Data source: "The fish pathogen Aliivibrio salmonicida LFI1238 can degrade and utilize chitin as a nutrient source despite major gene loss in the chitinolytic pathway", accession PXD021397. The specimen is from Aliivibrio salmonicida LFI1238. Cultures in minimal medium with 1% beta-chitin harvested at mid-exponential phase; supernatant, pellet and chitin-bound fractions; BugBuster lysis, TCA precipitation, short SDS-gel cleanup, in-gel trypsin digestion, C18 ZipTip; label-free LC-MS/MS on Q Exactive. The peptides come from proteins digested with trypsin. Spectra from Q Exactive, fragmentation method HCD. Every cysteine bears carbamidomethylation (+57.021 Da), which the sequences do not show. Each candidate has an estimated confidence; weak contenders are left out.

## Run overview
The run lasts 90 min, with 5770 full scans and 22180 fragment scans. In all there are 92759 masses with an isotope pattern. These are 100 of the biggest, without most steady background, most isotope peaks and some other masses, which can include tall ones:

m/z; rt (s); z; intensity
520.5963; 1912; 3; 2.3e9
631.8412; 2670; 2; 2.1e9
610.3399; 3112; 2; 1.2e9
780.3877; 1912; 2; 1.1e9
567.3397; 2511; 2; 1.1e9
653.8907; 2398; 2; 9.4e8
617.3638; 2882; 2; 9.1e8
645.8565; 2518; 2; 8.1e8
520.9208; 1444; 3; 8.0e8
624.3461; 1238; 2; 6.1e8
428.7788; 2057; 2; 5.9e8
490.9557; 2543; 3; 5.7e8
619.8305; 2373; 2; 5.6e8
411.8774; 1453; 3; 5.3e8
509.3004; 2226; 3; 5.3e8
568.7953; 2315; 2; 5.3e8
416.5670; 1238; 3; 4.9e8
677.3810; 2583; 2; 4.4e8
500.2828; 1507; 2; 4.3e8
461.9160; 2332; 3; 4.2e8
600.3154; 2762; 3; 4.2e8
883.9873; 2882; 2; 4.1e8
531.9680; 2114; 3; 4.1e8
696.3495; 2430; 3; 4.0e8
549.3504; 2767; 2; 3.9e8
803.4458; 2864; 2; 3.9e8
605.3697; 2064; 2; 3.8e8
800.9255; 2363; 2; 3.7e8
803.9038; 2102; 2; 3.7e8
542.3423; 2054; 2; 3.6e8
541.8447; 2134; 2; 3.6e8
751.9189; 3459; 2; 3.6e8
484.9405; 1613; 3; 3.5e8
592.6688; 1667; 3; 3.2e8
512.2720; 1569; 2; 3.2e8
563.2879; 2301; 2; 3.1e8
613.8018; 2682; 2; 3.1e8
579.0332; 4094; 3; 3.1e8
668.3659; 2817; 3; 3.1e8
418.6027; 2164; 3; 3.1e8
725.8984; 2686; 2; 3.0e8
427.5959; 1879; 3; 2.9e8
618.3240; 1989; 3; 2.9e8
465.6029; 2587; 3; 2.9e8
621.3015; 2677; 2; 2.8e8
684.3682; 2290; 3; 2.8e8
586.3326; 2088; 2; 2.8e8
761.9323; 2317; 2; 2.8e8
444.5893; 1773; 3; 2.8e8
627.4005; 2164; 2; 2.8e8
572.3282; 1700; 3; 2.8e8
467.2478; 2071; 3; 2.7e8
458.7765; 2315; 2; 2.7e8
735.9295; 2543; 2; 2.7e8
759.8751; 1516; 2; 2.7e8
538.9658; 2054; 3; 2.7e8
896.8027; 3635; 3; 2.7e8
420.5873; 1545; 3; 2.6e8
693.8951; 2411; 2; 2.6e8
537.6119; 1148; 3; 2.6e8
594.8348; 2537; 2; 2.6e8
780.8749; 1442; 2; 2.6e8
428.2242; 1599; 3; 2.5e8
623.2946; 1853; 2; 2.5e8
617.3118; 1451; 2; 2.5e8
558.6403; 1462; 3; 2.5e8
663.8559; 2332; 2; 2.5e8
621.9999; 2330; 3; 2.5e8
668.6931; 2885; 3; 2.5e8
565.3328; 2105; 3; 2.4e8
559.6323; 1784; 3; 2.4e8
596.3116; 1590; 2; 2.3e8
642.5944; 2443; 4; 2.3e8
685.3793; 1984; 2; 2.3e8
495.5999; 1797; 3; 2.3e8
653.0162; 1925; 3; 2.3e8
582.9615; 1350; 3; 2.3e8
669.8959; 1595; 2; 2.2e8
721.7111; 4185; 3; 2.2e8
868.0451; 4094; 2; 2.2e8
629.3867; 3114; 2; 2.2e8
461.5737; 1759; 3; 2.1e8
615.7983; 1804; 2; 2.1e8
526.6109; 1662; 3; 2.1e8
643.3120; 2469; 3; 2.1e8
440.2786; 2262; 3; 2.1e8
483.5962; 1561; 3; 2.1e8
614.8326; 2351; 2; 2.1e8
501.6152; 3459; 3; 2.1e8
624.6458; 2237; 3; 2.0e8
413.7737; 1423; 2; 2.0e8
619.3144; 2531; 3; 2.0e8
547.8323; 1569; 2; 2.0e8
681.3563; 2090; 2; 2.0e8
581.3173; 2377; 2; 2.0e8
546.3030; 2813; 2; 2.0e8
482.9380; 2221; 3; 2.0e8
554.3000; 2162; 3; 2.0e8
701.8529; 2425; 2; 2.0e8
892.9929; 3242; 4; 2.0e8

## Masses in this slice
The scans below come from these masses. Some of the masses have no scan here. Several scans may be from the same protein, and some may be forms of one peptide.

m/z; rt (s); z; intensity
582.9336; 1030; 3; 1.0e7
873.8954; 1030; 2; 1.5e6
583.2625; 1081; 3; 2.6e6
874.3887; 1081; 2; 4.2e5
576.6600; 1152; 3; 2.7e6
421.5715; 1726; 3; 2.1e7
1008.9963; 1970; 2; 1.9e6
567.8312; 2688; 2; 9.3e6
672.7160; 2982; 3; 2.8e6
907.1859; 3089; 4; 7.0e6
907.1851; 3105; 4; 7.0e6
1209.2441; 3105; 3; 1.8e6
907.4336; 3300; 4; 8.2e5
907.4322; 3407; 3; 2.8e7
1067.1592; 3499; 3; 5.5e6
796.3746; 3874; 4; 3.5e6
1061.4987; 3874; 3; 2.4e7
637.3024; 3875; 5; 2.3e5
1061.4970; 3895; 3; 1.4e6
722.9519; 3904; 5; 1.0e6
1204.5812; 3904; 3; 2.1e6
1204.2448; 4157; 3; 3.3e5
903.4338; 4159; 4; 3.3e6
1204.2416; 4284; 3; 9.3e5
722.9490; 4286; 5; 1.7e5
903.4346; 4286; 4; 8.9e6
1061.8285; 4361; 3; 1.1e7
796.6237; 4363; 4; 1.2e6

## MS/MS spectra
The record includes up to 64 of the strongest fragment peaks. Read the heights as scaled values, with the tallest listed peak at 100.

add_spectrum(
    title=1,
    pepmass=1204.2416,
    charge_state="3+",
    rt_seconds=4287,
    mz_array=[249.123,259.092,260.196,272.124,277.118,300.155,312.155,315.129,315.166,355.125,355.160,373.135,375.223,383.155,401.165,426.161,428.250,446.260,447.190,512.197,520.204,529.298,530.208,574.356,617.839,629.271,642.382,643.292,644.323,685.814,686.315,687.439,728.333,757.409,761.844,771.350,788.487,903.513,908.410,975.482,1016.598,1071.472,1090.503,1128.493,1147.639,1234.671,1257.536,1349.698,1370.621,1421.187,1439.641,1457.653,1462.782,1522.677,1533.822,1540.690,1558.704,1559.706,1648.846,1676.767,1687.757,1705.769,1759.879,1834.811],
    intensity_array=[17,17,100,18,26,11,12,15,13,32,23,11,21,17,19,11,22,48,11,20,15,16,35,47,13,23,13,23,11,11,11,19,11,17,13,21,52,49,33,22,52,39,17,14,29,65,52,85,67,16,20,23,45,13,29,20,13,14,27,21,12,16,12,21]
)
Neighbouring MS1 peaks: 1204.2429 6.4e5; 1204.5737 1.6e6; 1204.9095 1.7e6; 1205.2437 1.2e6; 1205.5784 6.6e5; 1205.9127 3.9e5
ID: N(deam)GVEEIQHYGELSTFEQDALDSMLDTLKADIK (99%)
Protein: Malate dehydrogenase (mdh, B6EL39)
Fragment matches:
260.196 → y2
375.223 → y3
446.260 → y4
574.356 → y5
687.439 → y6
788.487 → y7
903.513 → y8
1016.598 → y9
1147.639 → y10
1234.671 → y11
617.839 → y11++
1349.698 → y12
1462.782 → y13
1533.822 → y14
1648.846 → y15
272.124 → b3
401.165 → b4
530.208 → b5
643.292 → b6
771.350 → b7
908.410 → b8
1071.472 → b9
1128.493 → b10
1257.536 → b11
629.271 → b11++
1370.621 → b12
685.814 → b12++
1457.653 → b13
1558.704 → b14
1705.769 → b15
1834.811 → b16
428.250 → y4-H2O
1759.879 → y16-NH3
383.155 → b4-H2O
512.197 → b5-H2O
1439.641 → b13-H2O
1540.690 → b14-H2O
1687.757 → b15-H2O
249.123 → int(TF)
259.092 → int(EE)
277.118 → int(FE)
300.155 → int(GEL)
315.129 → int(QDA)
315.166 → int(KAD)
355.125 → int(EQD-H2O)
373.135 → int(EQD)
447.190 → int(LDSM)
520.204 → int(FEQD)
686.315 → b12++ M+1
1559.706 → b14 M+1

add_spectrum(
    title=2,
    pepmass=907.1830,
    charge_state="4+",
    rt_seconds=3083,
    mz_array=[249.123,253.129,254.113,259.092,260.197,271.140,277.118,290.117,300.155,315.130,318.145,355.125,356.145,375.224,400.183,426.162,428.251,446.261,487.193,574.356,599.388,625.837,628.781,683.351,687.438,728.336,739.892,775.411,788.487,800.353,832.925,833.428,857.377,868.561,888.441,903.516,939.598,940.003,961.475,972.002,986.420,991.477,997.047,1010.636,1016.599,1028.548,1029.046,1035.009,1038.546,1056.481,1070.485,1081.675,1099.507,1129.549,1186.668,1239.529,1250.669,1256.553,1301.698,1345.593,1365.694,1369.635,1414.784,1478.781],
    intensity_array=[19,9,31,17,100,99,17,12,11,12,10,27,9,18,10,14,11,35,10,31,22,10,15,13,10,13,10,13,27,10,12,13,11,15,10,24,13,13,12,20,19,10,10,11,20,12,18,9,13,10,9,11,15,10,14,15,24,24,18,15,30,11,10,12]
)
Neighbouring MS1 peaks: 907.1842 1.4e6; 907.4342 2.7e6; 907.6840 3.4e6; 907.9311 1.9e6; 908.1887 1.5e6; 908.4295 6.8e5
Compared with scan 1, this peptide measures about 15.00 Da heavier. The peaks in common include scan 1's y2, y3, y4, y5, y6, y7, y8 and y9.
ID: NGVEEIQHYGELSTFEQDALDSM(ox)LDTLKADIK (99%)
Protein: Malate dehydrogenase (mdh, B6EL39)
Fragment matches:
260.197 → y2
375.224 → y3
446.261 → y4
574.356 → y5
687.438 → y6
788.487 → y7
903.516 → y8
1016.599 → y9
1250.669 → y11
625.837 → y11++
1365.694 → y12
683.351 → y12++
1478.781 → y13
739.892 → y13++
775.411 → y14++
832.925 → y15++
961.475 → y17++
1035.009 → y18++
271.140 → b3
400.183 → b4
1070.485 → b9
1256.553 → b11
628.781 → b11++
1369.635 → b12
428.251 → y4-H2O
1186.668 → y11-CH4SO
1301.698 → y12-CH4SO
1414.784 → y13-CH4SO
888.441 → y16-NH3++
253.129 → b3-H2O
254.113 → b3-NH3
1239.529 → b11-NH3
249.123 → int(TF)
259.092 → int(EE)
277.118 → int(FE)
300.155 → int(GEL)
315.130 → int(QDA)
487.193 → int(HYGE)
833.428 → y15++ M+1

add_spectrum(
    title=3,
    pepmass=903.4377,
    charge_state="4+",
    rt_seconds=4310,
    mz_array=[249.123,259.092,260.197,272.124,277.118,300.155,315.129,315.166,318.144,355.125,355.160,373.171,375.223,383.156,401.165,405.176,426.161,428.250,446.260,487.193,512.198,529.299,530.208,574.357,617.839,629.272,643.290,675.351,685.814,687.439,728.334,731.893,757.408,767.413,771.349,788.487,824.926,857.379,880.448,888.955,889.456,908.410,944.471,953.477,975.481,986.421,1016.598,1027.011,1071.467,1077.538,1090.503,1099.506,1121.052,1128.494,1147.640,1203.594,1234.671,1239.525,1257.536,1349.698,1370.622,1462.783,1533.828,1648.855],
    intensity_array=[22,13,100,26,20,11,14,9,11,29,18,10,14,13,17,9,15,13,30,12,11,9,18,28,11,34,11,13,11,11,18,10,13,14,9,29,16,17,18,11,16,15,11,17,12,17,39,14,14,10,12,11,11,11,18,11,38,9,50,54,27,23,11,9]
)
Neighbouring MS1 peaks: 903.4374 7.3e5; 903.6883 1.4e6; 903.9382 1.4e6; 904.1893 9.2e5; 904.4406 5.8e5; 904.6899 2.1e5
The same neutral mass as scan 1, in a different charge state and at about the same time. Shared peaks include scan 1's y9, y10, y11, y11++, y12, y13, y14 and y15.
ID: N(deam)GVEEIQHYGELSTFEQDALDSMLDTLKADIK (98%)
Protein: Malate dehydrogenase (mdh, B6EL39)
Fragment matches:
260.197 → y2
375.223 → y3
446.260 → y4
574.357 → y5
687.439 → y6
788.487 → y7
1016.598 → y9
1147.640 → y10
1234.671 → y11
617.839 → y11++
1349.698 → y12
675.351 → y12++
1462.783 → y13
731.893 → y13++
1533.828 → y14
767.413 → y14++
1648.855 → y15
824.926 → y15++
888.955 → y16++
953.477 → y17++
1027.011 → y18++
1077.538 → y19++
1121.052 → y20++
272.124 → b3
401.165 → b4
530.208 → b5
643.290 → b6
771.349 → b7
908.410 → b8
1071.467 → b9
1128.494 → b10
1257.536 → b11
629.272 → b11++
1370.622 → b12
685.814 → b12++
428.250 → y4-H2O
880.448 → y16-NH3++
944.471 → y17-H2O++
383.156 → b4-H2O
512.198 → b5-H2O
1239.525 → b11-H2O
373.171 → a4
249.123 → int(TF)
259.092 → int(EE)
277.118 → int(FE)
300.155 → int(GEL)
315.129 → int(QDA)
315.166 → int(KAD)
405.176 → int(FEQ)
487.193 → int(HYGE)
889.456 → y16++ M+1

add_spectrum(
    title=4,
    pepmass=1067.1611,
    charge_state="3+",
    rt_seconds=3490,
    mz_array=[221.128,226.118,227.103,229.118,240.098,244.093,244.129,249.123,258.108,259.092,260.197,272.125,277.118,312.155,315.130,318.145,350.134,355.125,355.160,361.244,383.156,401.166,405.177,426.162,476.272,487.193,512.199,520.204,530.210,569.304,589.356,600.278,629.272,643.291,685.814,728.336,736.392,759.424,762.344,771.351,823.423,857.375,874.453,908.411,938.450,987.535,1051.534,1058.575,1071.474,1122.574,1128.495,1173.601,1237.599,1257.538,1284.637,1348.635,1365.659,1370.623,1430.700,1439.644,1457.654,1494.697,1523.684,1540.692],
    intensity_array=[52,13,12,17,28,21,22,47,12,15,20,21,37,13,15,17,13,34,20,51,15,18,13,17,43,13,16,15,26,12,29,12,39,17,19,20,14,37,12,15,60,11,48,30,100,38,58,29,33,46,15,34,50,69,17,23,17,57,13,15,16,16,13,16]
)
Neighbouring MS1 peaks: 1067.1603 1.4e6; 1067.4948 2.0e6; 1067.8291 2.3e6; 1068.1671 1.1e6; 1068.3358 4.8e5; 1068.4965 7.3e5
Relative to scan 1, this peptide measures about 411.24 Da lighter. Shared peaks include scan 1's b9, b10, b11, b11++, b12, b12++, b13 and y2. Shifted by that mass: scan 1's y10 to 736.392 (y6 here), y11 to 823.423 (y7 here), y12 to 938.450 (y8 here), y13 to 1051.534 (y9 here), y14 to 1122.574 (y10 here).
ID: N(deam)GVEEIQHYGELSTFEQDALDSM(ox)LDTLK (98%)
Protein: Malate dehydrogenase (mdh, B6EL39)
Fragment matches:
260.197 → y2
361.244 → y3
476.272 → y4
589.356 → y5
736.392 → y6
823.423 → y7
938.450 → y8
1051.534 → y9
1122.574 → y10
1237.599 → y11
1365.659 → y12
1494.697 → y13
272.125 → b3
401.166 → b4
530.210 → b5
643.291 → b6
771.351 → b7
908.411 → b8
1071.474 → b9
1128.495 → b10
1257.538 → b11
629.272 → b11++
1370.623 → b12
685.814 → b12++
1457.654 → b13
759.424 → y7-CH4SO
874.453 → y8-CH4SO
987.535 → y9-CH4SO
1058.575 → y10-CH4SO
1173.601 → y11-CH4SO
1348.635 → y12-NH3
1430.700 → y13-CH4SO
383.156 → b4-H2O
512.199 → b5-H2O
1439.644 → b13-H2O
1540.692 → b14-H2O
244.129 → a3
221.128 → int(TF-CO)
229.118 → int(VE)
240.098 → int(EQ-H2O)
244.093 → int(QD)
249.123 → int(TF)
258.108 → int(EQ)
259.092 → int(EE)
277.118 → int(FE)
315.130 → int(QDA)
350.134 → int(YGE)
405.177 → int(FEQ)
487.193 → int(HYGE)
520.204 → int(FEQD)

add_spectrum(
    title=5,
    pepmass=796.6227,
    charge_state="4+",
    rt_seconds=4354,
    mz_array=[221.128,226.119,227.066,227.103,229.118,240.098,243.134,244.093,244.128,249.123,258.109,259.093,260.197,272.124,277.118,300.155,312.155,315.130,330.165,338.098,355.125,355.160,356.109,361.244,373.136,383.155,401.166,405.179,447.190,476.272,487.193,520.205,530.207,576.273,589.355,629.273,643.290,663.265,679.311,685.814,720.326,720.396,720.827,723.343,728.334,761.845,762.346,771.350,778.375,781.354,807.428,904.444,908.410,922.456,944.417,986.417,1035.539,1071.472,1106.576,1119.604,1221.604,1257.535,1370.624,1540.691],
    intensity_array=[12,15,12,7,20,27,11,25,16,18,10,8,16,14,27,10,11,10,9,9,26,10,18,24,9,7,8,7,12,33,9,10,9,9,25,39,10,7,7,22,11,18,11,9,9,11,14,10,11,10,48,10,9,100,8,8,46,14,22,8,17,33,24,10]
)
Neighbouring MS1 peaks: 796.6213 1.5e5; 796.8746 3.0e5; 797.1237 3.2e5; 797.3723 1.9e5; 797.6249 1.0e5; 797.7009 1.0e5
Compared with scan 4, the neutral mass is about 16.00 Da lighter. The peaks in common include that scan's b11, b11++, b12, b12++, y2, y3, y4 and y5. Moved by the same mass: scan 4's y6 to 720.396, y7 to 807.428, y8 to 922.456, y9 to 1035.539, y10 to 1106.576.
ID: N(deam)GVEEIQHYGELSTFEQDALDSMLDTLK (95%)
Protein: Malate dehydrogenase (mdh, B6EL39)
Fragment matches:
260.197 → y2
361.244 → y3
476.272 → y4
589.355 → y5
720.396 → y6
807.428 → y7
922.456 → y8
1035.539 → y9
1106.576 → y10
1221.604 → y11
272.124 → b3
401.166 → b4
530.207 → b5
643.290 → b6
771.350 → b7
908.410 → b8
1071.472 → b9
1257.535 → b11
629.273 → b11++
1370.624 → b12
685.814 → b12++
904.444 → y8-H2O
383.155 → b4-H2O
720.326 → b13-H2O++
1540.691 → b14-H2O
244.128 → a3
221.128 → int(TF-CO)
229.118 → int(VE)
240.098 → int(EQ-H2O)
243.134 → int(EI)
244.093 → int(QD)
249.123 → int(TF)
258.109 → int(EQ)
259.093 → int(EE)
277.118 → int(FE)
300.155 → int(GEL)
312.155 → int(ELS-H2O)
315.130 → int(QDA)
330.165 → int(ELS)
355.125 → int(EQD-H2O)
373.136 → int(EQD)
405.179 → int(FEQ)
447.190 → int(LDSM)
487.193 → int(HYGE)
520.205 → int(FEQD)
720.827 → b13-H2O++ M+1

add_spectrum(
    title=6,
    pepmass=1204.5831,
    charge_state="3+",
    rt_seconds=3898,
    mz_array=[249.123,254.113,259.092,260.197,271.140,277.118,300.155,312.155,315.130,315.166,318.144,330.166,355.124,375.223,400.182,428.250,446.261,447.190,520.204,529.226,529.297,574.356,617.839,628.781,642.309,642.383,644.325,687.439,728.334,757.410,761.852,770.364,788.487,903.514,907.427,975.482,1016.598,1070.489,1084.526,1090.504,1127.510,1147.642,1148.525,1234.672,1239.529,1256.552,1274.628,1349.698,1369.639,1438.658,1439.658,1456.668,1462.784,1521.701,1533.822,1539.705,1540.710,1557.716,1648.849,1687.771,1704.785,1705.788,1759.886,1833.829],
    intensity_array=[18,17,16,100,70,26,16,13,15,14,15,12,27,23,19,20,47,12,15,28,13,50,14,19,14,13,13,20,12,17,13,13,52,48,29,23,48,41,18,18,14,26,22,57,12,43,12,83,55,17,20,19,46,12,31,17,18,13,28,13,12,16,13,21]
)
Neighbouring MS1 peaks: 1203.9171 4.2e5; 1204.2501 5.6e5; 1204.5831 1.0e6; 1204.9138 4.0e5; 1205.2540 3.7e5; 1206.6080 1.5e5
ID: NGVEEIQHYGELSTFEQDALDSMLDTLKADIK selected as M+2 (98%)
Protein: Malate dehydrogenase (mdh, B6EL39)
Fragment matches:
260.197 → y2
375.223 → y3
446.261 → y4
574.356 → y5
687.439 → y6
788.487 → y7
903.514 → y8
1016.598 → y9
1147.642 → y10
1234.672 → y11
617.839 → y11++
1349.698 → y12
1462.784 → y13
1533.822 → y14
1648.849 → y15
271.140 → b3
400.182 → b4
529.226 → b5
642.309 → b6
770.364 → b7
907.427 → b8
1070.489 → b9
1127.510 → b10
1256.552 → b11
628.781 → b11++
1369.639 → b12
1456.668 → b13
1557.716 → b14
1704.785 → b15
1833.829 → b16
428.250 → y4-H2O
1759.886 → y16-NH3
254.113 → b3-NH3
1239.529 → b11-NH3
1438.658 → b13-H2O
1539.705 → b14-H2O
1687.771 → b15-NH3
249.123 → int(TF)
259.092 → int(EE)
277.118 → int(FE)
300.155 → int(GEL)
312.155 → int(ELS-H2O)
315.130 → int(QDA)
315.166 → int(KAD)
330.166 → int(ELS)
447.190 → int(LDSM)
520.204 → int(FEQD)
1439.658 → b13-H2O M+1
1540.710 → b14-H2O M+1
1705.788 → b15 M+1

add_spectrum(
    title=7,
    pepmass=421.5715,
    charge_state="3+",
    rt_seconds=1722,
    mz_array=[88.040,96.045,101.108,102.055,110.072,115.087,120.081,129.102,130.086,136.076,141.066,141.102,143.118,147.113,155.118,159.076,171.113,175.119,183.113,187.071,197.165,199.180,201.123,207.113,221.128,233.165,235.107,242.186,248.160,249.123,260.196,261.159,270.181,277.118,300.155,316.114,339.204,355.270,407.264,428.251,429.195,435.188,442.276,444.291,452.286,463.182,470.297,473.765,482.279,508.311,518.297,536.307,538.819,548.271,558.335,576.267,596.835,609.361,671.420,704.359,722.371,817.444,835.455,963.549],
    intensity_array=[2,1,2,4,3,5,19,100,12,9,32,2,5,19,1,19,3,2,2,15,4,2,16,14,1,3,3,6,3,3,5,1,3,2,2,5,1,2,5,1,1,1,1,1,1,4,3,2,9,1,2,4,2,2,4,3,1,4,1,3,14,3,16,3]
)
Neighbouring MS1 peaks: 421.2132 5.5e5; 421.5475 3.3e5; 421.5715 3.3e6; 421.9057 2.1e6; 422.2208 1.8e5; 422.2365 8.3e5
ID: ADIKIGEEFIK (99%)
Protein: Malate dehydrogenase (mdh, B6EL39)
Fragment matches:
147.113 → y1
260.196 → y2
407.264 → y3
536.307 → y4
722.371 → y6
835.455 → y7
963.549 → y8
482.279 → y8++
538.819 → y9++
187.071 → b2
300.155 → b3
428.251 → b4
129.102 → y1-H2O
130.086 → y1-NH3
242.186 → y2-H2O
518.297 → y4-H2O
704.359 → y6-H2O
817.444 → y7-H2O
473.765 → y8-NH3++
159.076 → a2
316.114 → int(GEE)
355.270 → int(IKI)
429.195 → int(IGEE)
463.182 → int(GEEF)
470.297 → int(DIKI)
88.040 → imm(D)
101.108 → imm(K)
102.055 → imm(E)
120.081 → imm(F)

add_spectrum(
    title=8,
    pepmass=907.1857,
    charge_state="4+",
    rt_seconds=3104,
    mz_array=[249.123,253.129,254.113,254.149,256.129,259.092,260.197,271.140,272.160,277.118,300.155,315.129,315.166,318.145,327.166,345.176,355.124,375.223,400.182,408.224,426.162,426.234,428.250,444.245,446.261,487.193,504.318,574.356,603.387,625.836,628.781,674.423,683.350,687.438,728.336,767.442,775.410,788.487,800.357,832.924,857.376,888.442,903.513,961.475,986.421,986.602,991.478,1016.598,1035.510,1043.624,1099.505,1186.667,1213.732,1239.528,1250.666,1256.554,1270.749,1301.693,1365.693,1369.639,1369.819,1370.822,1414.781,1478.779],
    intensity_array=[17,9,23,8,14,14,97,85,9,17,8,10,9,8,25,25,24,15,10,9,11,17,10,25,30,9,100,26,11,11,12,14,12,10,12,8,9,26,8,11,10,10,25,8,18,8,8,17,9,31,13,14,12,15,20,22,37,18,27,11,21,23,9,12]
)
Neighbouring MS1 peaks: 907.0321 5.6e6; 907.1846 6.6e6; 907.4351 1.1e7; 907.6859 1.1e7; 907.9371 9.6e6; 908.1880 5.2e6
The same precursor as scan 2 and at about the same time. Shared peaks include that scan's y11, y11++, y12, y12++, y13, y14++, y15++ and y17++.
ID: NGVEEIQHYGELSTFEQDALDSM(ox)LDTLKADIK (99%)
Protein: Malate dehydrogenase (mdh, B6EL39)
Fragment matches:
260.197 → y2
375.223 → y3
446.261 → y4
574.356 → y5
687.438 → y6
788.487 → y7
903.513 → y8
1016.598 → y9
1250.666 → y11
625.836 → y11++
1365.693 → y12
683.350 → y12++
1478.779 → y13
775.410 → y14++
832.924 → y15++
961.475 → y17++
271.140 → b3
400.182 → b4
1256.554 → b11
628.781 → b11++
1369.639 → b12
428.250 → y4-H2O
1186.667 → y11-CH4SO
1301.693 → y12-CH4SO
1414.781 → y13-CH4SO
888.442 → y16-NH3++
253.129 → b3-H2O
254.113 → b3-NH3
1239.528 → b11-NH3
249.123 → int(TF)
259.092 → int(EE)
277.118 → int(FE)
300.155 → int(GEL)
315.129 → int(QDA)
315.166 → int(KAD)
487.193 → int(HYGE)

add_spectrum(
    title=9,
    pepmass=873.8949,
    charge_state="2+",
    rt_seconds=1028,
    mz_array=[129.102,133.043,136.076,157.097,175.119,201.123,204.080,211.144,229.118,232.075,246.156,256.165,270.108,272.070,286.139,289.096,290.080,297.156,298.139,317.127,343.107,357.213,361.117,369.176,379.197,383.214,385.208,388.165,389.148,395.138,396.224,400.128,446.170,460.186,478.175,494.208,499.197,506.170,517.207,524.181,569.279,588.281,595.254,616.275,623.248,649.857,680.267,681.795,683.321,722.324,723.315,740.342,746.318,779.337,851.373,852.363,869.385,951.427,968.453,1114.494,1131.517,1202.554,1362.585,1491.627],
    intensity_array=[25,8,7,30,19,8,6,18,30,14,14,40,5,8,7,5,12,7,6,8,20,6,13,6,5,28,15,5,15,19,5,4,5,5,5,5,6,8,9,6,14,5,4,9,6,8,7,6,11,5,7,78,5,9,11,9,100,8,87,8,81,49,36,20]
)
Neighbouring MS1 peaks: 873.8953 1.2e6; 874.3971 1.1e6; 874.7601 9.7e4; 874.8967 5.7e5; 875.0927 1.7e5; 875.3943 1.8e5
ID: GVVECAYVEGNGEHAR (99%)
Protein: Malate dehydrogenase (mdh, B6EL39)
Fragment matches:
175.119 → y1
246.156 → y2
383.214 → y3
569.279 → y5
683.321 → y6
740.342 → y7
869.385 → y8
968.453 → y9
1131.517 → y10
1202.554 → y11
1362.585 → y12
681.795 → y12++
1491.627 → y13
746.318 → y13++
157.097 → b2
256.165 → b3
385.208 → b4
616.275 → b6
779.337 → b7
723.315 → y7-NH3
851.373 → y8-H2O
852.363 → y8-NH3
951.427 → y9-NH3
1114.494 → y10-NH3
129.102 → a2
357.213 → a4
588.281 → a6
201.123 → int(VE-CO)
204.080 → int(CA-CO)
229.118 → int(VE)
232.075 → int(CA)
272.070 → int(EC-H2O)
286.139 → int(VEG)
290.080 → int(EC)
343.107 → int(ECA-H2O)
361.117 → int(ECA)
389.148 → int(VEC)
395.138 → int(CAY)
460.186 → int(VECA)
494.208 → int(CAYV)
524.181 → int(ECAY)
133.043 → imm(C(cam))
136.076 → imm(Y)

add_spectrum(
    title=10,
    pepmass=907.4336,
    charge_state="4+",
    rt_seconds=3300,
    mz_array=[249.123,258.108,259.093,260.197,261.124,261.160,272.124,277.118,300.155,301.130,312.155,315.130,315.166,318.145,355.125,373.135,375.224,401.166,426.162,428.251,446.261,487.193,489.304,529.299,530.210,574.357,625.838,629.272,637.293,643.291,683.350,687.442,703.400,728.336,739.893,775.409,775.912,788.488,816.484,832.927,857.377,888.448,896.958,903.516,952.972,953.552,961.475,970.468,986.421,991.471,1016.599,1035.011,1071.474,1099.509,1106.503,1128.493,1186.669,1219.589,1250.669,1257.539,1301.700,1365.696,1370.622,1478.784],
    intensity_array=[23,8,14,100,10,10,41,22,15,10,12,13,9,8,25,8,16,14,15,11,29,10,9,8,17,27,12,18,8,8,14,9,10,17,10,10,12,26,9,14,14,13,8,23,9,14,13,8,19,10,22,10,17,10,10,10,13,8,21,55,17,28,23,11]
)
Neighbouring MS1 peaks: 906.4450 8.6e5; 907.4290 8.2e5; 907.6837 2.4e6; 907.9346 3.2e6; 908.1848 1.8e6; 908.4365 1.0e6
Against scan 8, the neutral mass is about 0.99 Da heavier. The peaks in common include scan 8's y11, y11++, y12, y12++, y13, y14++, y15++ and y17++. Moved by the same mass, divided by the ion's charge: that scan's b3 to 272.124, b4 to 401.166, b11 to 1257.539, b11++ to 629.272, b12 to 1370.622.
ID: N(deam)GVEEIQHYGELSTFEQDALDSM(ox)LDTLKADIK (98%)
Protein: Malate dehydrogenase (mdh, B6EL39)
Fragment matches:
260.197 → y2
375.224 → y3
446.261 → y4
574.357 → y5
687.442 → y6
788.488 → y7
903.516 → y8
1016.599 → y9
1250.669 → y11
625.838 → y11++
1365.696 → y12
683.350 → y12++
1478.784 → y13
739.893 → y13++
775.409 → y14++
832.927 → y15++
896.958 → y16++
961.475 → y17++
1035.011 → y18++
272.124 → b3
401.166 → b4
530.210 → b5
643.291 → b6
1071.474 → b9
1128.493 → b10
1257.539 → b11
629.272 → b11++
1370.622 → b12
428.251 → y4-H2O
1186.669 → y11-CH4SO
1301.700 → y12-CH4SO
888.448 → y16-NH3++
249.123 → int(TF)
258.108 → int(EQ)
259.093 → int(EE)
277.118 → int(FE)
300.155 → int(GEL)
301.130 → int(HY)
315.130 → int(QDA)
315.166 → int(KAD)
355.125 → int(EQD-H2O)
373.135 → int(EQD)
487.193 → int(HYGE)
775.912 → y14++ M+1

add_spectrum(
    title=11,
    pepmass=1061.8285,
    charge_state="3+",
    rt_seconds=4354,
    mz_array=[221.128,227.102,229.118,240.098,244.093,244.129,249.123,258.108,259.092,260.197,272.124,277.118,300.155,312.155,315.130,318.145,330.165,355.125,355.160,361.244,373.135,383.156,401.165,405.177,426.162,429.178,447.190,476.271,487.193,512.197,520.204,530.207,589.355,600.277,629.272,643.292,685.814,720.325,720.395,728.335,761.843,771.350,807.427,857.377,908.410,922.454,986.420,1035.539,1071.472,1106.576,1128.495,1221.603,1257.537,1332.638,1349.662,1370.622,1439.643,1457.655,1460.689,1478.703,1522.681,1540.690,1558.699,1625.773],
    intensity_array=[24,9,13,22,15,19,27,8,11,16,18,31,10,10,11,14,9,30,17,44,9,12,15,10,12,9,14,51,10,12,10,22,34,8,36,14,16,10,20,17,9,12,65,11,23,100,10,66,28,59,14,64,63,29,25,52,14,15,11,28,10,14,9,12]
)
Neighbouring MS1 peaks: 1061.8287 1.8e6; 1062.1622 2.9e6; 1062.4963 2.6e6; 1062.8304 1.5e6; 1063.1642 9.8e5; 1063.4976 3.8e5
The same neutral mass as scan 5, at another charge and at about the same time. The peaks in common include that scan's y4, y5, y6, y7, y8, y9, y10 and y11.
ID: N(deam)GVEEIQHYGELSTFEQDALDSMLDTLK (98%)
Protein: Malate dehydrogenase (mdh, B6EL39)
Fragment matches:
260.197 → y2
361.244 → y3
476.271 → y4
589.355 → y5
720.395 → y6
807.427 → y7
922.454 → y8
1035.539 → y9
1106.576 → y10
1221.603 → y11
1349.662 → y12
1478.703 → y13
1625.773 → y14
272.124 → b3
401.165 → b4
530.207 → b5
643.292 → b6
771.350 → b7
908.410 → b8
1071.472 → b9
1128.495 → b10
1257.537 → b11
629.272 → b11++
1370.622 → b12
685.814 → b12++
1457.655 → b13
1558.699 → b14
1332.638 → y12-NH3
1460.689 → y13-H2O
383.156 → b4-H2O
512.197 → b5-H2O
1439.643 → b13-H2O
720.325 → b13-H2O++
1540.690 → b14-H2O
244.129 → a3
221.128 → int(TF-CO)
229.118 → int(VE)
240.098 → int(EQ-H2O)
244.093 → int(QD)
249.123 → int(TF)
258.108 → int(EQ)
259.092 → int(EE)
277.118 → int(FE)
300.155 → int(GEL)
312.155 → int(ELS-H2O)
315.130 → int(QDA)
330.165 → int(ELS)
355.125 → int(EQD-H2O)
373.135 → int(EQD)
405.177 → int(FEQ)
447.190 → int(LDSM)
487.193 → int(HYGE)
520.204 → int(FEQD)

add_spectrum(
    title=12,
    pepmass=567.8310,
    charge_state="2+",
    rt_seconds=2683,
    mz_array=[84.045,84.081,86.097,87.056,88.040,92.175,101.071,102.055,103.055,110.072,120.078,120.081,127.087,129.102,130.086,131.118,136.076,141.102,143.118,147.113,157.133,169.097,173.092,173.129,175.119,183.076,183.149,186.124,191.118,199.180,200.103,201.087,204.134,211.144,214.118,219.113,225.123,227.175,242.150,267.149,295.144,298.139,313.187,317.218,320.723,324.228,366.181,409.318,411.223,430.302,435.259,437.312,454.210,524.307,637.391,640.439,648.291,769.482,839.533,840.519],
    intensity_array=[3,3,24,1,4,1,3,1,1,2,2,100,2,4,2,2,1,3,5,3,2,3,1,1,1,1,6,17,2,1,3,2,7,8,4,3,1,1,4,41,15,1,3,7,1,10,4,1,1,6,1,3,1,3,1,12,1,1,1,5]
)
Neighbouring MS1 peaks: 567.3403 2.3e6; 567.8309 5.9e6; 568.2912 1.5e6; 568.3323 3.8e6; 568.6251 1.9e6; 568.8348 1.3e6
ID: FFAQ(deam)PILLGK (99%)
Protein: Malate dehydrogenase (mdh, B6EL39)
Fragment matches:
147.113 → y1
204.134 → y2
317.218 → y3
430.302 → y4
640.439 → y6
320.723 → y6++
769.482 → y7
840.519 → y8
295.144 → b2
366.181 → b3
129.102 → y1-H2O
130.086 → y1-NH3
186.124 → y2-H2O
267.149 → a2
173.092 → int(AQ(deam)-CO)
183.149 → int(PI-CO)
191.118 → int(FA-CO)
199.180 → int(IL-CO)
201.087 → int(AQ(deam))
211.144 → int(PI)
219.113 → int(FA)
227.175 → int(IL)
298.139 → int(AQ(deam)P)
324.228 → int(PIL)
411.223 → int(AQ(deam)PI)
437.312 → int(PILL)
84.081 → imm(K-NH3)
86.097 → imm(L/I)
120.081 → imm(F)

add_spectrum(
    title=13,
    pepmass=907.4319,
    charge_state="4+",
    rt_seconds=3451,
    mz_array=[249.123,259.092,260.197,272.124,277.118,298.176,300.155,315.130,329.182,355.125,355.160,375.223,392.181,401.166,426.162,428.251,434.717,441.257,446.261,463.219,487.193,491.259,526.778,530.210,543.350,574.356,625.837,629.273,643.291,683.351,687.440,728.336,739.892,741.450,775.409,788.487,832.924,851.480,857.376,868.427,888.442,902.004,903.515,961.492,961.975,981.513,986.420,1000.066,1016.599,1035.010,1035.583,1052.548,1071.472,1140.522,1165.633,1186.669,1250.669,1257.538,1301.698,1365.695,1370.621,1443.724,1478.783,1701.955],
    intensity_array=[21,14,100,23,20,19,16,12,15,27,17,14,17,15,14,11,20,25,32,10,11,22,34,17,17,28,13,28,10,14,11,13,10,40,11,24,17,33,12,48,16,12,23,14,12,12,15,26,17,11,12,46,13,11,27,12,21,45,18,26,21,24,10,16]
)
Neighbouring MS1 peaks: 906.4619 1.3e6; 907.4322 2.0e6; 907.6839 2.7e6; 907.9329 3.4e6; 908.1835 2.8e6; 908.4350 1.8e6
Same precursor as scan 10, but 3 min later. The peaks in common include that scan's y11++, y12, y12++, y13, y13++, y14++, y15++ and y18++.
ID: N(deam)GVEEIQHYGELSTFEQDALDSM(ox)LDTLKADIK (98%)
Protein: Malate dehydrogenase (mdh, B6EL39)
Fragment matches:
260.197 → y2
375.223 → y3
446.261 → y4
574.356 → y5
687.440 → y6
788.487 → y7
903.515 → y8
1016.599 → y9
1250.669 → y11
625.837 → y11++
1365.695 → y12
683.351 → y12++
1478.783 → y13
739.892 → y13++
775.409 → y14++
832.924 → y15++
1035.010 → y18++
272.124 → b3
401.166 → b4
530.210 → b5
643.291 → b6
1071.472 → b9
1257.538 → b11
629.273 → b11++
1370.621 → b12
428.251 → y4-H2O
1186.669 → y11-CH4SO
1301.698 → y12-CH4SO
888.442 → y16-NH3++
249.123 → int(TF)
259.092 → int(EE)
277.118 → int(FE)
300.155 → int(GEL)
315.130 → int(QDA)
463.219 → int(YGEL)
487.193 → int(HYGE)

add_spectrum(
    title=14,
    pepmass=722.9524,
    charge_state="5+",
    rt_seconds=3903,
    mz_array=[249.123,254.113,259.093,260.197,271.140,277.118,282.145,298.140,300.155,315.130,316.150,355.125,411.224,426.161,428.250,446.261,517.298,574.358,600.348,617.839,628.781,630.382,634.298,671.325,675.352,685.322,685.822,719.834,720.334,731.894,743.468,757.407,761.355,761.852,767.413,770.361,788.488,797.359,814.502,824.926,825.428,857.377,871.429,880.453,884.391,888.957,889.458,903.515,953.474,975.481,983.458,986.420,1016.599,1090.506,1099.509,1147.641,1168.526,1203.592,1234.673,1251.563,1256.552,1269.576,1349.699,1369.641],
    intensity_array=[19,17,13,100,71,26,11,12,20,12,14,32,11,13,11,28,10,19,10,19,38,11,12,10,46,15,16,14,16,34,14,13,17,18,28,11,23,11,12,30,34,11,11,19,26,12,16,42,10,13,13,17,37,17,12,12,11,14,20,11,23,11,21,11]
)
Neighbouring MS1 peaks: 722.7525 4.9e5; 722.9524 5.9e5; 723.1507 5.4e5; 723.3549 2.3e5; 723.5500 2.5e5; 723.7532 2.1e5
ID: NGVEEIQHYGELSTFEQDALDSMLDTLKADIK selected as M+1 (99%)
Protein: Malate dehydrogenase (mdh, B6EL39)
Fragment matches:
260.197 → y2
446.261 → y4
574.358 → y5
788.488 → y7
903.515 → y8
1016.599 → y9
1147.641 → y10
1234.673 → y11
617.839 → y11++
1349.699 → y12
675.352 → y12++
731.894 → y13++
767.413 → y14++
824.926 → y15++
888.957 → y16++
953.474 → y17++
271.140 → b3
770.361 → b7
1256.552 → b11
628.781 → b11++
1369.641 → b12
685.322 → b12++
428.250 → y4-H2O
254.113 → b3-NH3
719.834 → b13-H2O++
249.123 → int(TF)
259.093 → int(EE)
277.118 → int(FE)
282.145 → int(GEL-H2O)
298.140 → int(LDS-H2O)
300.155 → int(GEL)
315.130 → int(QDA)
316.150 → int(LDS)
685.822 → b12++ M+1
720.334 → b13-H2O++ M+1
825.428 → y15++ M+1
889.458 → y16++ M+1

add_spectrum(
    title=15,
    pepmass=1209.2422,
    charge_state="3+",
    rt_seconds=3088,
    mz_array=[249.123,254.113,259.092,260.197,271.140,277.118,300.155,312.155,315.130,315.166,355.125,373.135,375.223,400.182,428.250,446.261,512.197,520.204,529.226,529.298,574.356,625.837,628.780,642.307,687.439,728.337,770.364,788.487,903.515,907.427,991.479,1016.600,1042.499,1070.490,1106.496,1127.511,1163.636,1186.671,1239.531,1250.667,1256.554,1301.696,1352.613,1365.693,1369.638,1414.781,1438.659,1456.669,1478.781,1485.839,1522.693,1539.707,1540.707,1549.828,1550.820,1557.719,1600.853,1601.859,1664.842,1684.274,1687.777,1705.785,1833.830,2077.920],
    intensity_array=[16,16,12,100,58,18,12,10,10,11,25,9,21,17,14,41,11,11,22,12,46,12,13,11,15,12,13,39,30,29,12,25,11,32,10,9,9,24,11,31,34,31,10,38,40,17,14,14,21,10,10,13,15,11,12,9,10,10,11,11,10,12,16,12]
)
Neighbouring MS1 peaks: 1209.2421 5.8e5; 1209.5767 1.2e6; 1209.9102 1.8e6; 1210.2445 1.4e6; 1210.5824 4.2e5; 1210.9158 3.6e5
The same neutral mass as scan 2, at another charge and at about the same time. Recurring here: scan 2's y6, y7, y8, y9, y11, y11++, y12 and y13.
ID: NGVEEIQHYGELSTFEQDALDSM(ox)LDTLKADIK (99%)
Protein: Malate dehydrogenase (mdh, B6EL39)
Fragment matches:
260.197 → y2
375.223 → y3
446.261 → y4
574.356 → y5
687.439 → y6
788.487 → y7
903.515 → y8
1016.600 → y9
1163.636 → y10
1250.667 → y11
625.837 → y11++
1365.693 → y12
1478.781 → y13
1664.842 → y15
271.140 → b3
400.182 → b4
529.226 → b5
642.307 → b6
770.364 → b7
907.427 → b8
1070.490 → b9
1127.511 → b10
1256.554 → b11
628.780 → b11++
1369.638 → b12
1456.669 → b13
1557.719 → b14
1833.830 → b16
428.250 → y4-H2O
1186.671 → y11-CH4SO
1301.696 → y12-CH4SO
1414.781 → y13-CH4SO
1600.853 → y15-CH4SO
254.113 → b3-NH3
512.197 → b5-NH3
1239.531 → b11-NH3
1352.613 → b12-NH3
1438.659 → b13-H2O
1539.707 → b14-H2O
1042.499 → a9
249.123 → int(TF)
259.092 → int(EE)
277.118 → int(FE)
300.155 → int(GEL)
315.130 → int(QDA)
315.166 → int(KAD)
355.125 → int(EQD-H2O)
373.135 → int(EQD)
520.204 → int(FEQD)
1540.707 → b14-H2O M+1
1601.859 → y15-CH4SO M+1

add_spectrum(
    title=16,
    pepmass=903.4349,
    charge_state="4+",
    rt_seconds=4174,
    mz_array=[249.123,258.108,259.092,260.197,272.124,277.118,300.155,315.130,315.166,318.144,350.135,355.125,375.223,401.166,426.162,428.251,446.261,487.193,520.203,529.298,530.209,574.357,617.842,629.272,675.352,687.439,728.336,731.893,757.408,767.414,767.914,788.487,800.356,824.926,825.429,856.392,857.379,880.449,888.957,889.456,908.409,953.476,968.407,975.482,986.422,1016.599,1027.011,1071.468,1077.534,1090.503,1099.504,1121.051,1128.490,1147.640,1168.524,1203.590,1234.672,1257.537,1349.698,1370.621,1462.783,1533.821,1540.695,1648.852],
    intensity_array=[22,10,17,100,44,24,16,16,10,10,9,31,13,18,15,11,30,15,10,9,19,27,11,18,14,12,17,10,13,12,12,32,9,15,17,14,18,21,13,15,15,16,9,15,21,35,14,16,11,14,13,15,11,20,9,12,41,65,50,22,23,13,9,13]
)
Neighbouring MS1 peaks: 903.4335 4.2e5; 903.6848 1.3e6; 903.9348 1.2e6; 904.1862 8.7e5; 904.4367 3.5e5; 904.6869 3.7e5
The same neutral mass as scan 1, in a different charge state, but 2 min earlier. Shared peaks include that scan's y9, y10, y11, y11++, y12, y13, y14 and y15.
ID: N(deam)GVEEIQHYGELSTFEQDALDSMLDTLKADIK (98%)
Protein: Malate dehydrogenase (mdh, B6EL39)
Fragment matches:
260.197 → y2
375.223 → y3
446.261 → y4
574.357 → y5
687.439 → y6
788.487 → y7
1016.599 → y9
1147.640 → y10
1234.672 → y11
617.842 → y11++
1349.698 → y12
675.352 → y12++
1462.783 → y13
731.893 → y13++
1533.821 → y14
767.414 → y14++
1648.852 → y15
824.926 → y15++
888.957 → y16++
953.476 → y17++
1027.011 → y18++
1077.534 → y19++
1121.051 → y20++
272.124 → b3
401.166 → b4
530.209 → b5
908.409 → b8
1071.468 → b9
1128.490 → b10
1257.537 → b11
629.272 → b11++
1370.621 → b12
428.251 → y4-H2O
880.449 → y16-NH3++
1540.695 → b14-H2O
249.123 → int(TF)
258.108 → int(EQ)
259.092 → int(EE)
277.118 → int(FE)
300.155 → int(GEL)
315.130 → int(QDA)
315.166 → int(KAD)
350.135 → int(YGE)
487.193 → int(HYGE)
520.203 → int(FEQD)
767.914 → y14++ M+1
825.429 → y15++ M+1
889.456 → y16++ M+1

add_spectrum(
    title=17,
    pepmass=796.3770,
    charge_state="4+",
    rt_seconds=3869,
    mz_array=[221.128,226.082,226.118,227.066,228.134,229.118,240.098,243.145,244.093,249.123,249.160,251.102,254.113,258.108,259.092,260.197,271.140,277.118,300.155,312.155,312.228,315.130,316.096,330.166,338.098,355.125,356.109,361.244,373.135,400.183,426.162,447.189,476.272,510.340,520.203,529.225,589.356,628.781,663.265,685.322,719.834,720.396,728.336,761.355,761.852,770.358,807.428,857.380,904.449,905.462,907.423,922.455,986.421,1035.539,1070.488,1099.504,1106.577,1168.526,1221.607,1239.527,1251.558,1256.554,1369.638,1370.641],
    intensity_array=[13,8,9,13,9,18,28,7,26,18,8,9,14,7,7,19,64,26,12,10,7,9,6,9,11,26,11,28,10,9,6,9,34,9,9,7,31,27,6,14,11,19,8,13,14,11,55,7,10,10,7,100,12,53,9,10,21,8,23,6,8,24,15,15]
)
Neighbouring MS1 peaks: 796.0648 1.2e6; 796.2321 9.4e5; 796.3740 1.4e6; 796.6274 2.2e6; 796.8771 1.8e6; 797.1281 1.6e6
Compared with scan 5, this peptide measures about 0.98 Da lighter. Shared peaks include scan 5's y4, y5, y6, y7, y8, y9, y10 and y11. Moved by the same mass: scan 5's b3 to 271.140, b4 to 400.183, b5 to 529.225, b8 to 907.423, b9 to 1070.488.
ID: NGVEEIQHYGELSTFEQDALDSMLDTLK (99%)
Protein: Malate dehydrogenase (mdh, B6EL39)
Fragment matches:
260.197 → y2
361.244 → y3
476.272 → y4
589.356 → y5
720.396 → y6
807.428 → y7
922.455 → y8
1035.539 → y9
1106.577 → y10
1221.607 → y11
271.140 → b3
400.183 → b4
529.225 → b5
907.423 → b8
1070.488 → b9
1256.554 → b11
628.781 → b11++
1369.638 → b12
685.322 → b12++
904.449 → y8-H2O
254.113 → b3-NH3
1239.527 → b11-NH3
719.834 → b13-H2O++
243.145 → a3
221.128 → int(TF-CO)
229.118 → int(VE)
240.098 → int(EQ-H2O)
244.093 → int(QD)
249.123 → int(TF)
258.108 → int(EQ)
259.092 → int(EE)
277.118 → int(FE)
300.155 → int(GEL)
312.155 → int(ELS-H2O)
315.130 → int(QDA)
330.166 → int(ELS)
355.125 → int(EQD-H2O)
373.135 → int(EQD)
447.189 → int(LDSM)
520.203 → int(FEQD)
1370.641 → b12 M+1

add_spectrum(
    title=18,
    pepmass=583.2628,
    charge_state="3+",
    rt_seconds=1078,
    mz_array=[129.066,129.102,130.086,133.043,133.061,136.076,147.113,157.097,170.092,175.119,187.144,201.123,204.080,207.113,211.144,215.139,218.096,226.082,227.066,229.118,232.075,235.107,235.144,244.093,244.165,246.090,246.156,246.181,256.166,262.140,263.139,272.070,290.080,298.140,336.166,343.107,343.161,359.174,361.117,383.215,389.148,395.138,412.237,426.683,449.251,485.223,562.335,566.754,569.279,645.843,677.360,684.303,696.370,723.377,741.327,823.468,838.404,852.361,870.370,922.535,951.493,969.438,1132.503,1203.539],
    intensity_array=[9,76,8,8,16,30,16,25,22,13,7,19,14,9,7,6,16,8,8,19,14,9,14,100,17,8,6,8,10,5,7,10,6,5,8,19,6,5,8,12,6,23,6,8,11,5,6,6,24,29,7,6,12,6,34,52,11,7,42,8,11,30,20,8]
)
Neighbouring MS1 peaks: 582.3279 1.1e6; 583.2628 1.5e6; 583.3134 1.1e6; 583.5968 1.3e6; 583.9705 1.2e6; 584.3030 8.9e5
Compared with scan 9, the neutral mass is about 0.99 Da heavier. Shared peaks include that scan's b2, b3, y1, y2, y3 and y5. Shifted by that mass: that scan's y6 to 684.303, y7 to 741.327, y8 to 870.370, y9 to 969.438, y10 to 1132.503.
ID: GVVECAYVEGN(deam)GEHAR (99%)
Protein: Malate dehydrogenase (mdh, B6EL39)
Fragment matches:
175.119 → y1
246.156 → y2
383.215 → y3
569.279 → y5
684.303 → y6
741.327 → y7
870.370 → y8
969.438 → y9
485.223 → y9++
1132.503 → y10
566.754 → y10++
1203.539 → y11
157.097 → b2
256.166 → b3
852.361 → y8-H2O
426.683 → y8-H2O++
129.102 → a2
343.107 → int(ECA-H2O)
361.117 → int(ECA)
389.148 → int(VEC)
395.138 → int(CAY)
133.043 → imm(C(cam))
136.076 → imm(Y)

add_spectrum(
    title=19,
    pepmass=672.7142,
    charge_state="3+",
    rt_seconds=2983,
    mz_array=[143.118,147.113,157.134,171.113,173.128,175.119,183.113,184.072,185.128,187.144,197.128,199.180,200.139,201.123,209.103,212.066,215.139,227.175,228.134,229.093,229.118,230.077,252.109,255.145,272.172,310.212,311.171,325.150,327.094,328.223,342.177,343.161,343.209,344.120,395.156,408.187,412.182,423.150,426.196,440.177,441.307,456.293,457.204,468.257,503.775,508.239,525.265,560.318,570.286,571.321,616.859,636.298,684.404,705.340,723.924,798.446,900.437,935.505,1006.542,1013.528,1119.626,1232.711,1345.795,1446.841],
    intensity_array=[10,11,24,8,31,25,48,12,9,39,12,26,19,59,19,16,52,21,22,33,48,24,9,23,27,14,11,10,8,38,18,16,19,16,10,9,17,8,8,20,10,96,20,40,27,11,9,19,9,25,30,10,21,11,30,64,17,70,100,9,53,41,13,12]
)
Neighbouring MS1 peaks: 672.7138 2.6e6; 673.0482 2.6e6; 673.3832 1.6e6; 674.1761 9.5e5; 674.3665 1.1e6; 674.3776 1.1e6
ID: LDNNLTILIAHNIDLAPR (99%)
Protein: Exported protein (VSAL_I1600, B6ELW7)
Fragment matches:
175.119 → y1
272.172 → y2
343.209 → y3
456.293 → y4
571.321 → y5
684.404 → y6
798.446 → y7
935.505 → y8
468.257 → y8++
1006.542 → y9
503.775 → y9++
1119.626 → y10
560.318 → y10++
1232.711 → y11
616.859 → y11++
1345.795 → y12
1446.841 → y13
723.924 → y13++
229.118 → b2
343.161 → b3
457.204 → b4
570.286 → b5
255.145 → y2-NH3
325.150 → b3-H2O
440.177 → b4-NH3
201.123 → a2
157.134 → int(IA-CO)
185.128 → int(IA)
187.144 → int(LT-CO)
197.128 → int(LT-H2O)
199.180 → int(IL-CO)
200.139 → int(NL-CO)
209.103 → int(AH)
215.139 → int(LT)
227.175 → int(IL)
228.134 → int(NL)
229.093 → int(NN)
230.077 → int(DN)
252.109 → int(HN)
310.212 → int(LTI-H2O)
328.223 → int(LTI)
342.177 → int(NNL)
344.120 → int(DNN)
441.307 → int(LTIL)

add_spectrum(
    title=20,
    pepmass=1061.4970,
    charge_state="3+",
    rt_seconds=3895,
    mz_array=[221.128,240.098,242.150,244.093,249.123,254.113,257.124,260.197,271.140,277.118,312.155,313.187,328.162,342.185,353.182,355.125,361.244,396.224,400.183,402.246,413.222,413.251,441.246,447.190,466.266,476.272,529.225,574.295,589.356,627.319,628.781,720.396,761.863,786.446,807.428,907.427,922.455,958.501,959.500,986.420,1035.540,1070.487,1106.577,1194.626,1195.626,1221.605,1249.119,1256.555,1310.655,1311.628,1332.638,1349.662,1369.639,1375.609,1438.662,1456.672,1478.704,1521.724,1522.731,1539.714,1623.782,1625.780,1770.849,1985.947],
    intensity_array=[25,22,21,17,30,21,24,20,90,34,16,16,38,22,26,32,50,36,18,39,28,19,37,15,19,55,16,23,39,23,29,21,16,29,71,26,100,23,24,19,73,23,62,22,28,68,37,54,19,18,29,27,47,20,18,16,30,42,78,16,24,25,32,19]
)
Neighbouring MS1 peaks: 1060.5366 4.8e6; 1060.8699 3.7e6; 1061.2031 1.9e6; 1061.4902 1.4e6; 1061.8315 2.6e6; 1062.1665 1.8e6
The same neutral mass as scan 17, at another charge and at about the same time. The peaks in common include that scan's y4, y5, y6, y7, y8, y9, y10 and y11.
ID: NGVEEIQHYGELSTFEQDALDSMLDTLK (99%)
Protein: Malate dehydrogenase (mdh, B6EL39)
Fragment matches:
260.197 → y2
361.244 → y3
476.272 → y4
589.356 → y5
720.396 → y6
807.428 → y7
922.455 → y8
1035.540 → y9
1106.577 → y10
1221.605 → y11
1349.662 → y12
1478.704 → y13
1625.780 → y14
271.140 → b3
400.183 → b4
529.225 → b5
907.427 → b8
1070.487 → b9
1256.555 → b11
628.781 → b11++
1369.639 → b12
1456.672 → b13
1332.638 → y12-NH3
254.113 → b3-NH3
1438.662 → b13-H2O
1539.714 → b14-H2O
221.128 → int(TF-CO)
242.150 → int(IQ)
244.093 → int(QD)
249.123 → int(TF)
277.118 → int(FE)
447.190 → int(LDSM)

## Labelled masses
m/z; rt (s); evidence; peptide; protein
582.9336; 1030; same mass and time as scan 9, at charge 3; GVVECAYVEGNGEHAR; mdh
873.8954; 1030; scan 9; GVVECAYVEGNGEHAR; mdh
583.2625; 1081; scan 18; GVVECAYVEGN(deam)GEHAR; mdh
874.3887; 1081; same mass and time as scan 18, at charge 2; GVVECAYVEGN(deam)GEHAR; mdh
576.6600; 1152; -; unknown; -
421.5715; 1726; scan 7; ADIKIGEEFIK; mdh
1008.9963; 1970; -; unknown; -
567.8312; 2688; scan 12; FFAQ(deam)PILLGK; mdh
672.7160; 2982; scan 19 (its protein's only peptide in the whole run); LDNNLTILIAHNIDLAPR; Exported protein (B6ELW7) (rests on one peptide)
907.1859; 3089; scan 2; NGVEEIQHYGELSTFEQDALDSM(ox)LDTLKADIK; mdh
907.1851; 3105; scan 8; NGVEEIQHYGELSTFEQDALDSM(ox)LDTLKADIK; mdh
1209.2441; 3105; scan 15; NGVEEIQHYGELSTFEQDALDSM(ox)LDTLKADIK; mdh
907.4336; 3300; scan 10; N(deam)GVEEIQHYGELSTFEQDALDSM(ox)LDTLKADIK; mdh
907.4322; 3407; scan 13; N(deam)GVEEIQHYGELSTFEQDALDSM(ox)LDTLKADIK; mdh
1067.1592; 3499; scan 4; N(deam)GVEEIQHYGELSTFEQDALDSM(ox)LDTLK; mdh
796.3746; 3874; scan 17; NGVEEIQHYGELSTFEQDALDSMLDTLK; mdh
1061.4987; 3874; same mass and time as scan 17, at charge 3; NGVEEIQHYGELSTFEQDALDSMLDTLK; mdh
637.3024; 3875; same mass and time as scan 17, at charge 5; NGVEEIQHYGELSTFEQDALDSMLDTLK; mdh
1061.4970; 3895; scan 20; NGVEEIQHYGELSTFEQDALDSMLDTLK; mdh
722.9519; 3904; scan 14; NGVEEIQHYGELSTFEQDALDSMLDTLKADIK selected as M+1; mdh
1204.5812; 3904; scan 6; NGVEEIQHYGELSTFEQDALDSMLDTLKADIK selected as M+2; mdh
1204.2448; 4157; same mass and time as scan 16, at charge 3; N(deam)GVEEIQHYGELSTFEQDALDSMLDTLKADIK; mdh
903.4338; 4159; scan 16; N(deam)GVEEIQHYGELSTFEQDALDSMLDTLKADIK; mdh
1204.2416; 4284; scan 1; N(deam)GVEEIQHYGELSTFEQDALDSMLDTLKADIK; mdh
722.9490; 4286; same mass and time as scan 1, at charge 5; N(deam)GVEEIQHYGELSTFEQDALDSMLDTLKADIK; mdh
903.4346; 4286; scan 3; N(deam)GVEEIQHYGELSTFEQDALDSMLDTLKADIK; mdh
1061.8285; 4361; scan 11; N(deam)GVEEIQHYGELSTFEQDALDSMLDTLK; mdh
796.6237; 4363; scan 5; N(deam)GVEEIQHYGELSTFEQDALDSMLDTLK; mdh

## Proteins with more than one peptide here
- Scans 1, 2, 3, 4, 5, 6, 7, 8, 9, 10, 11, 12, 13, 14, 15, 16, 17, 18 and 20: 5 peptides of Malate dehydrogenase (mdh, B6EL39). These scans cover residues 247-311 of its 311 residues.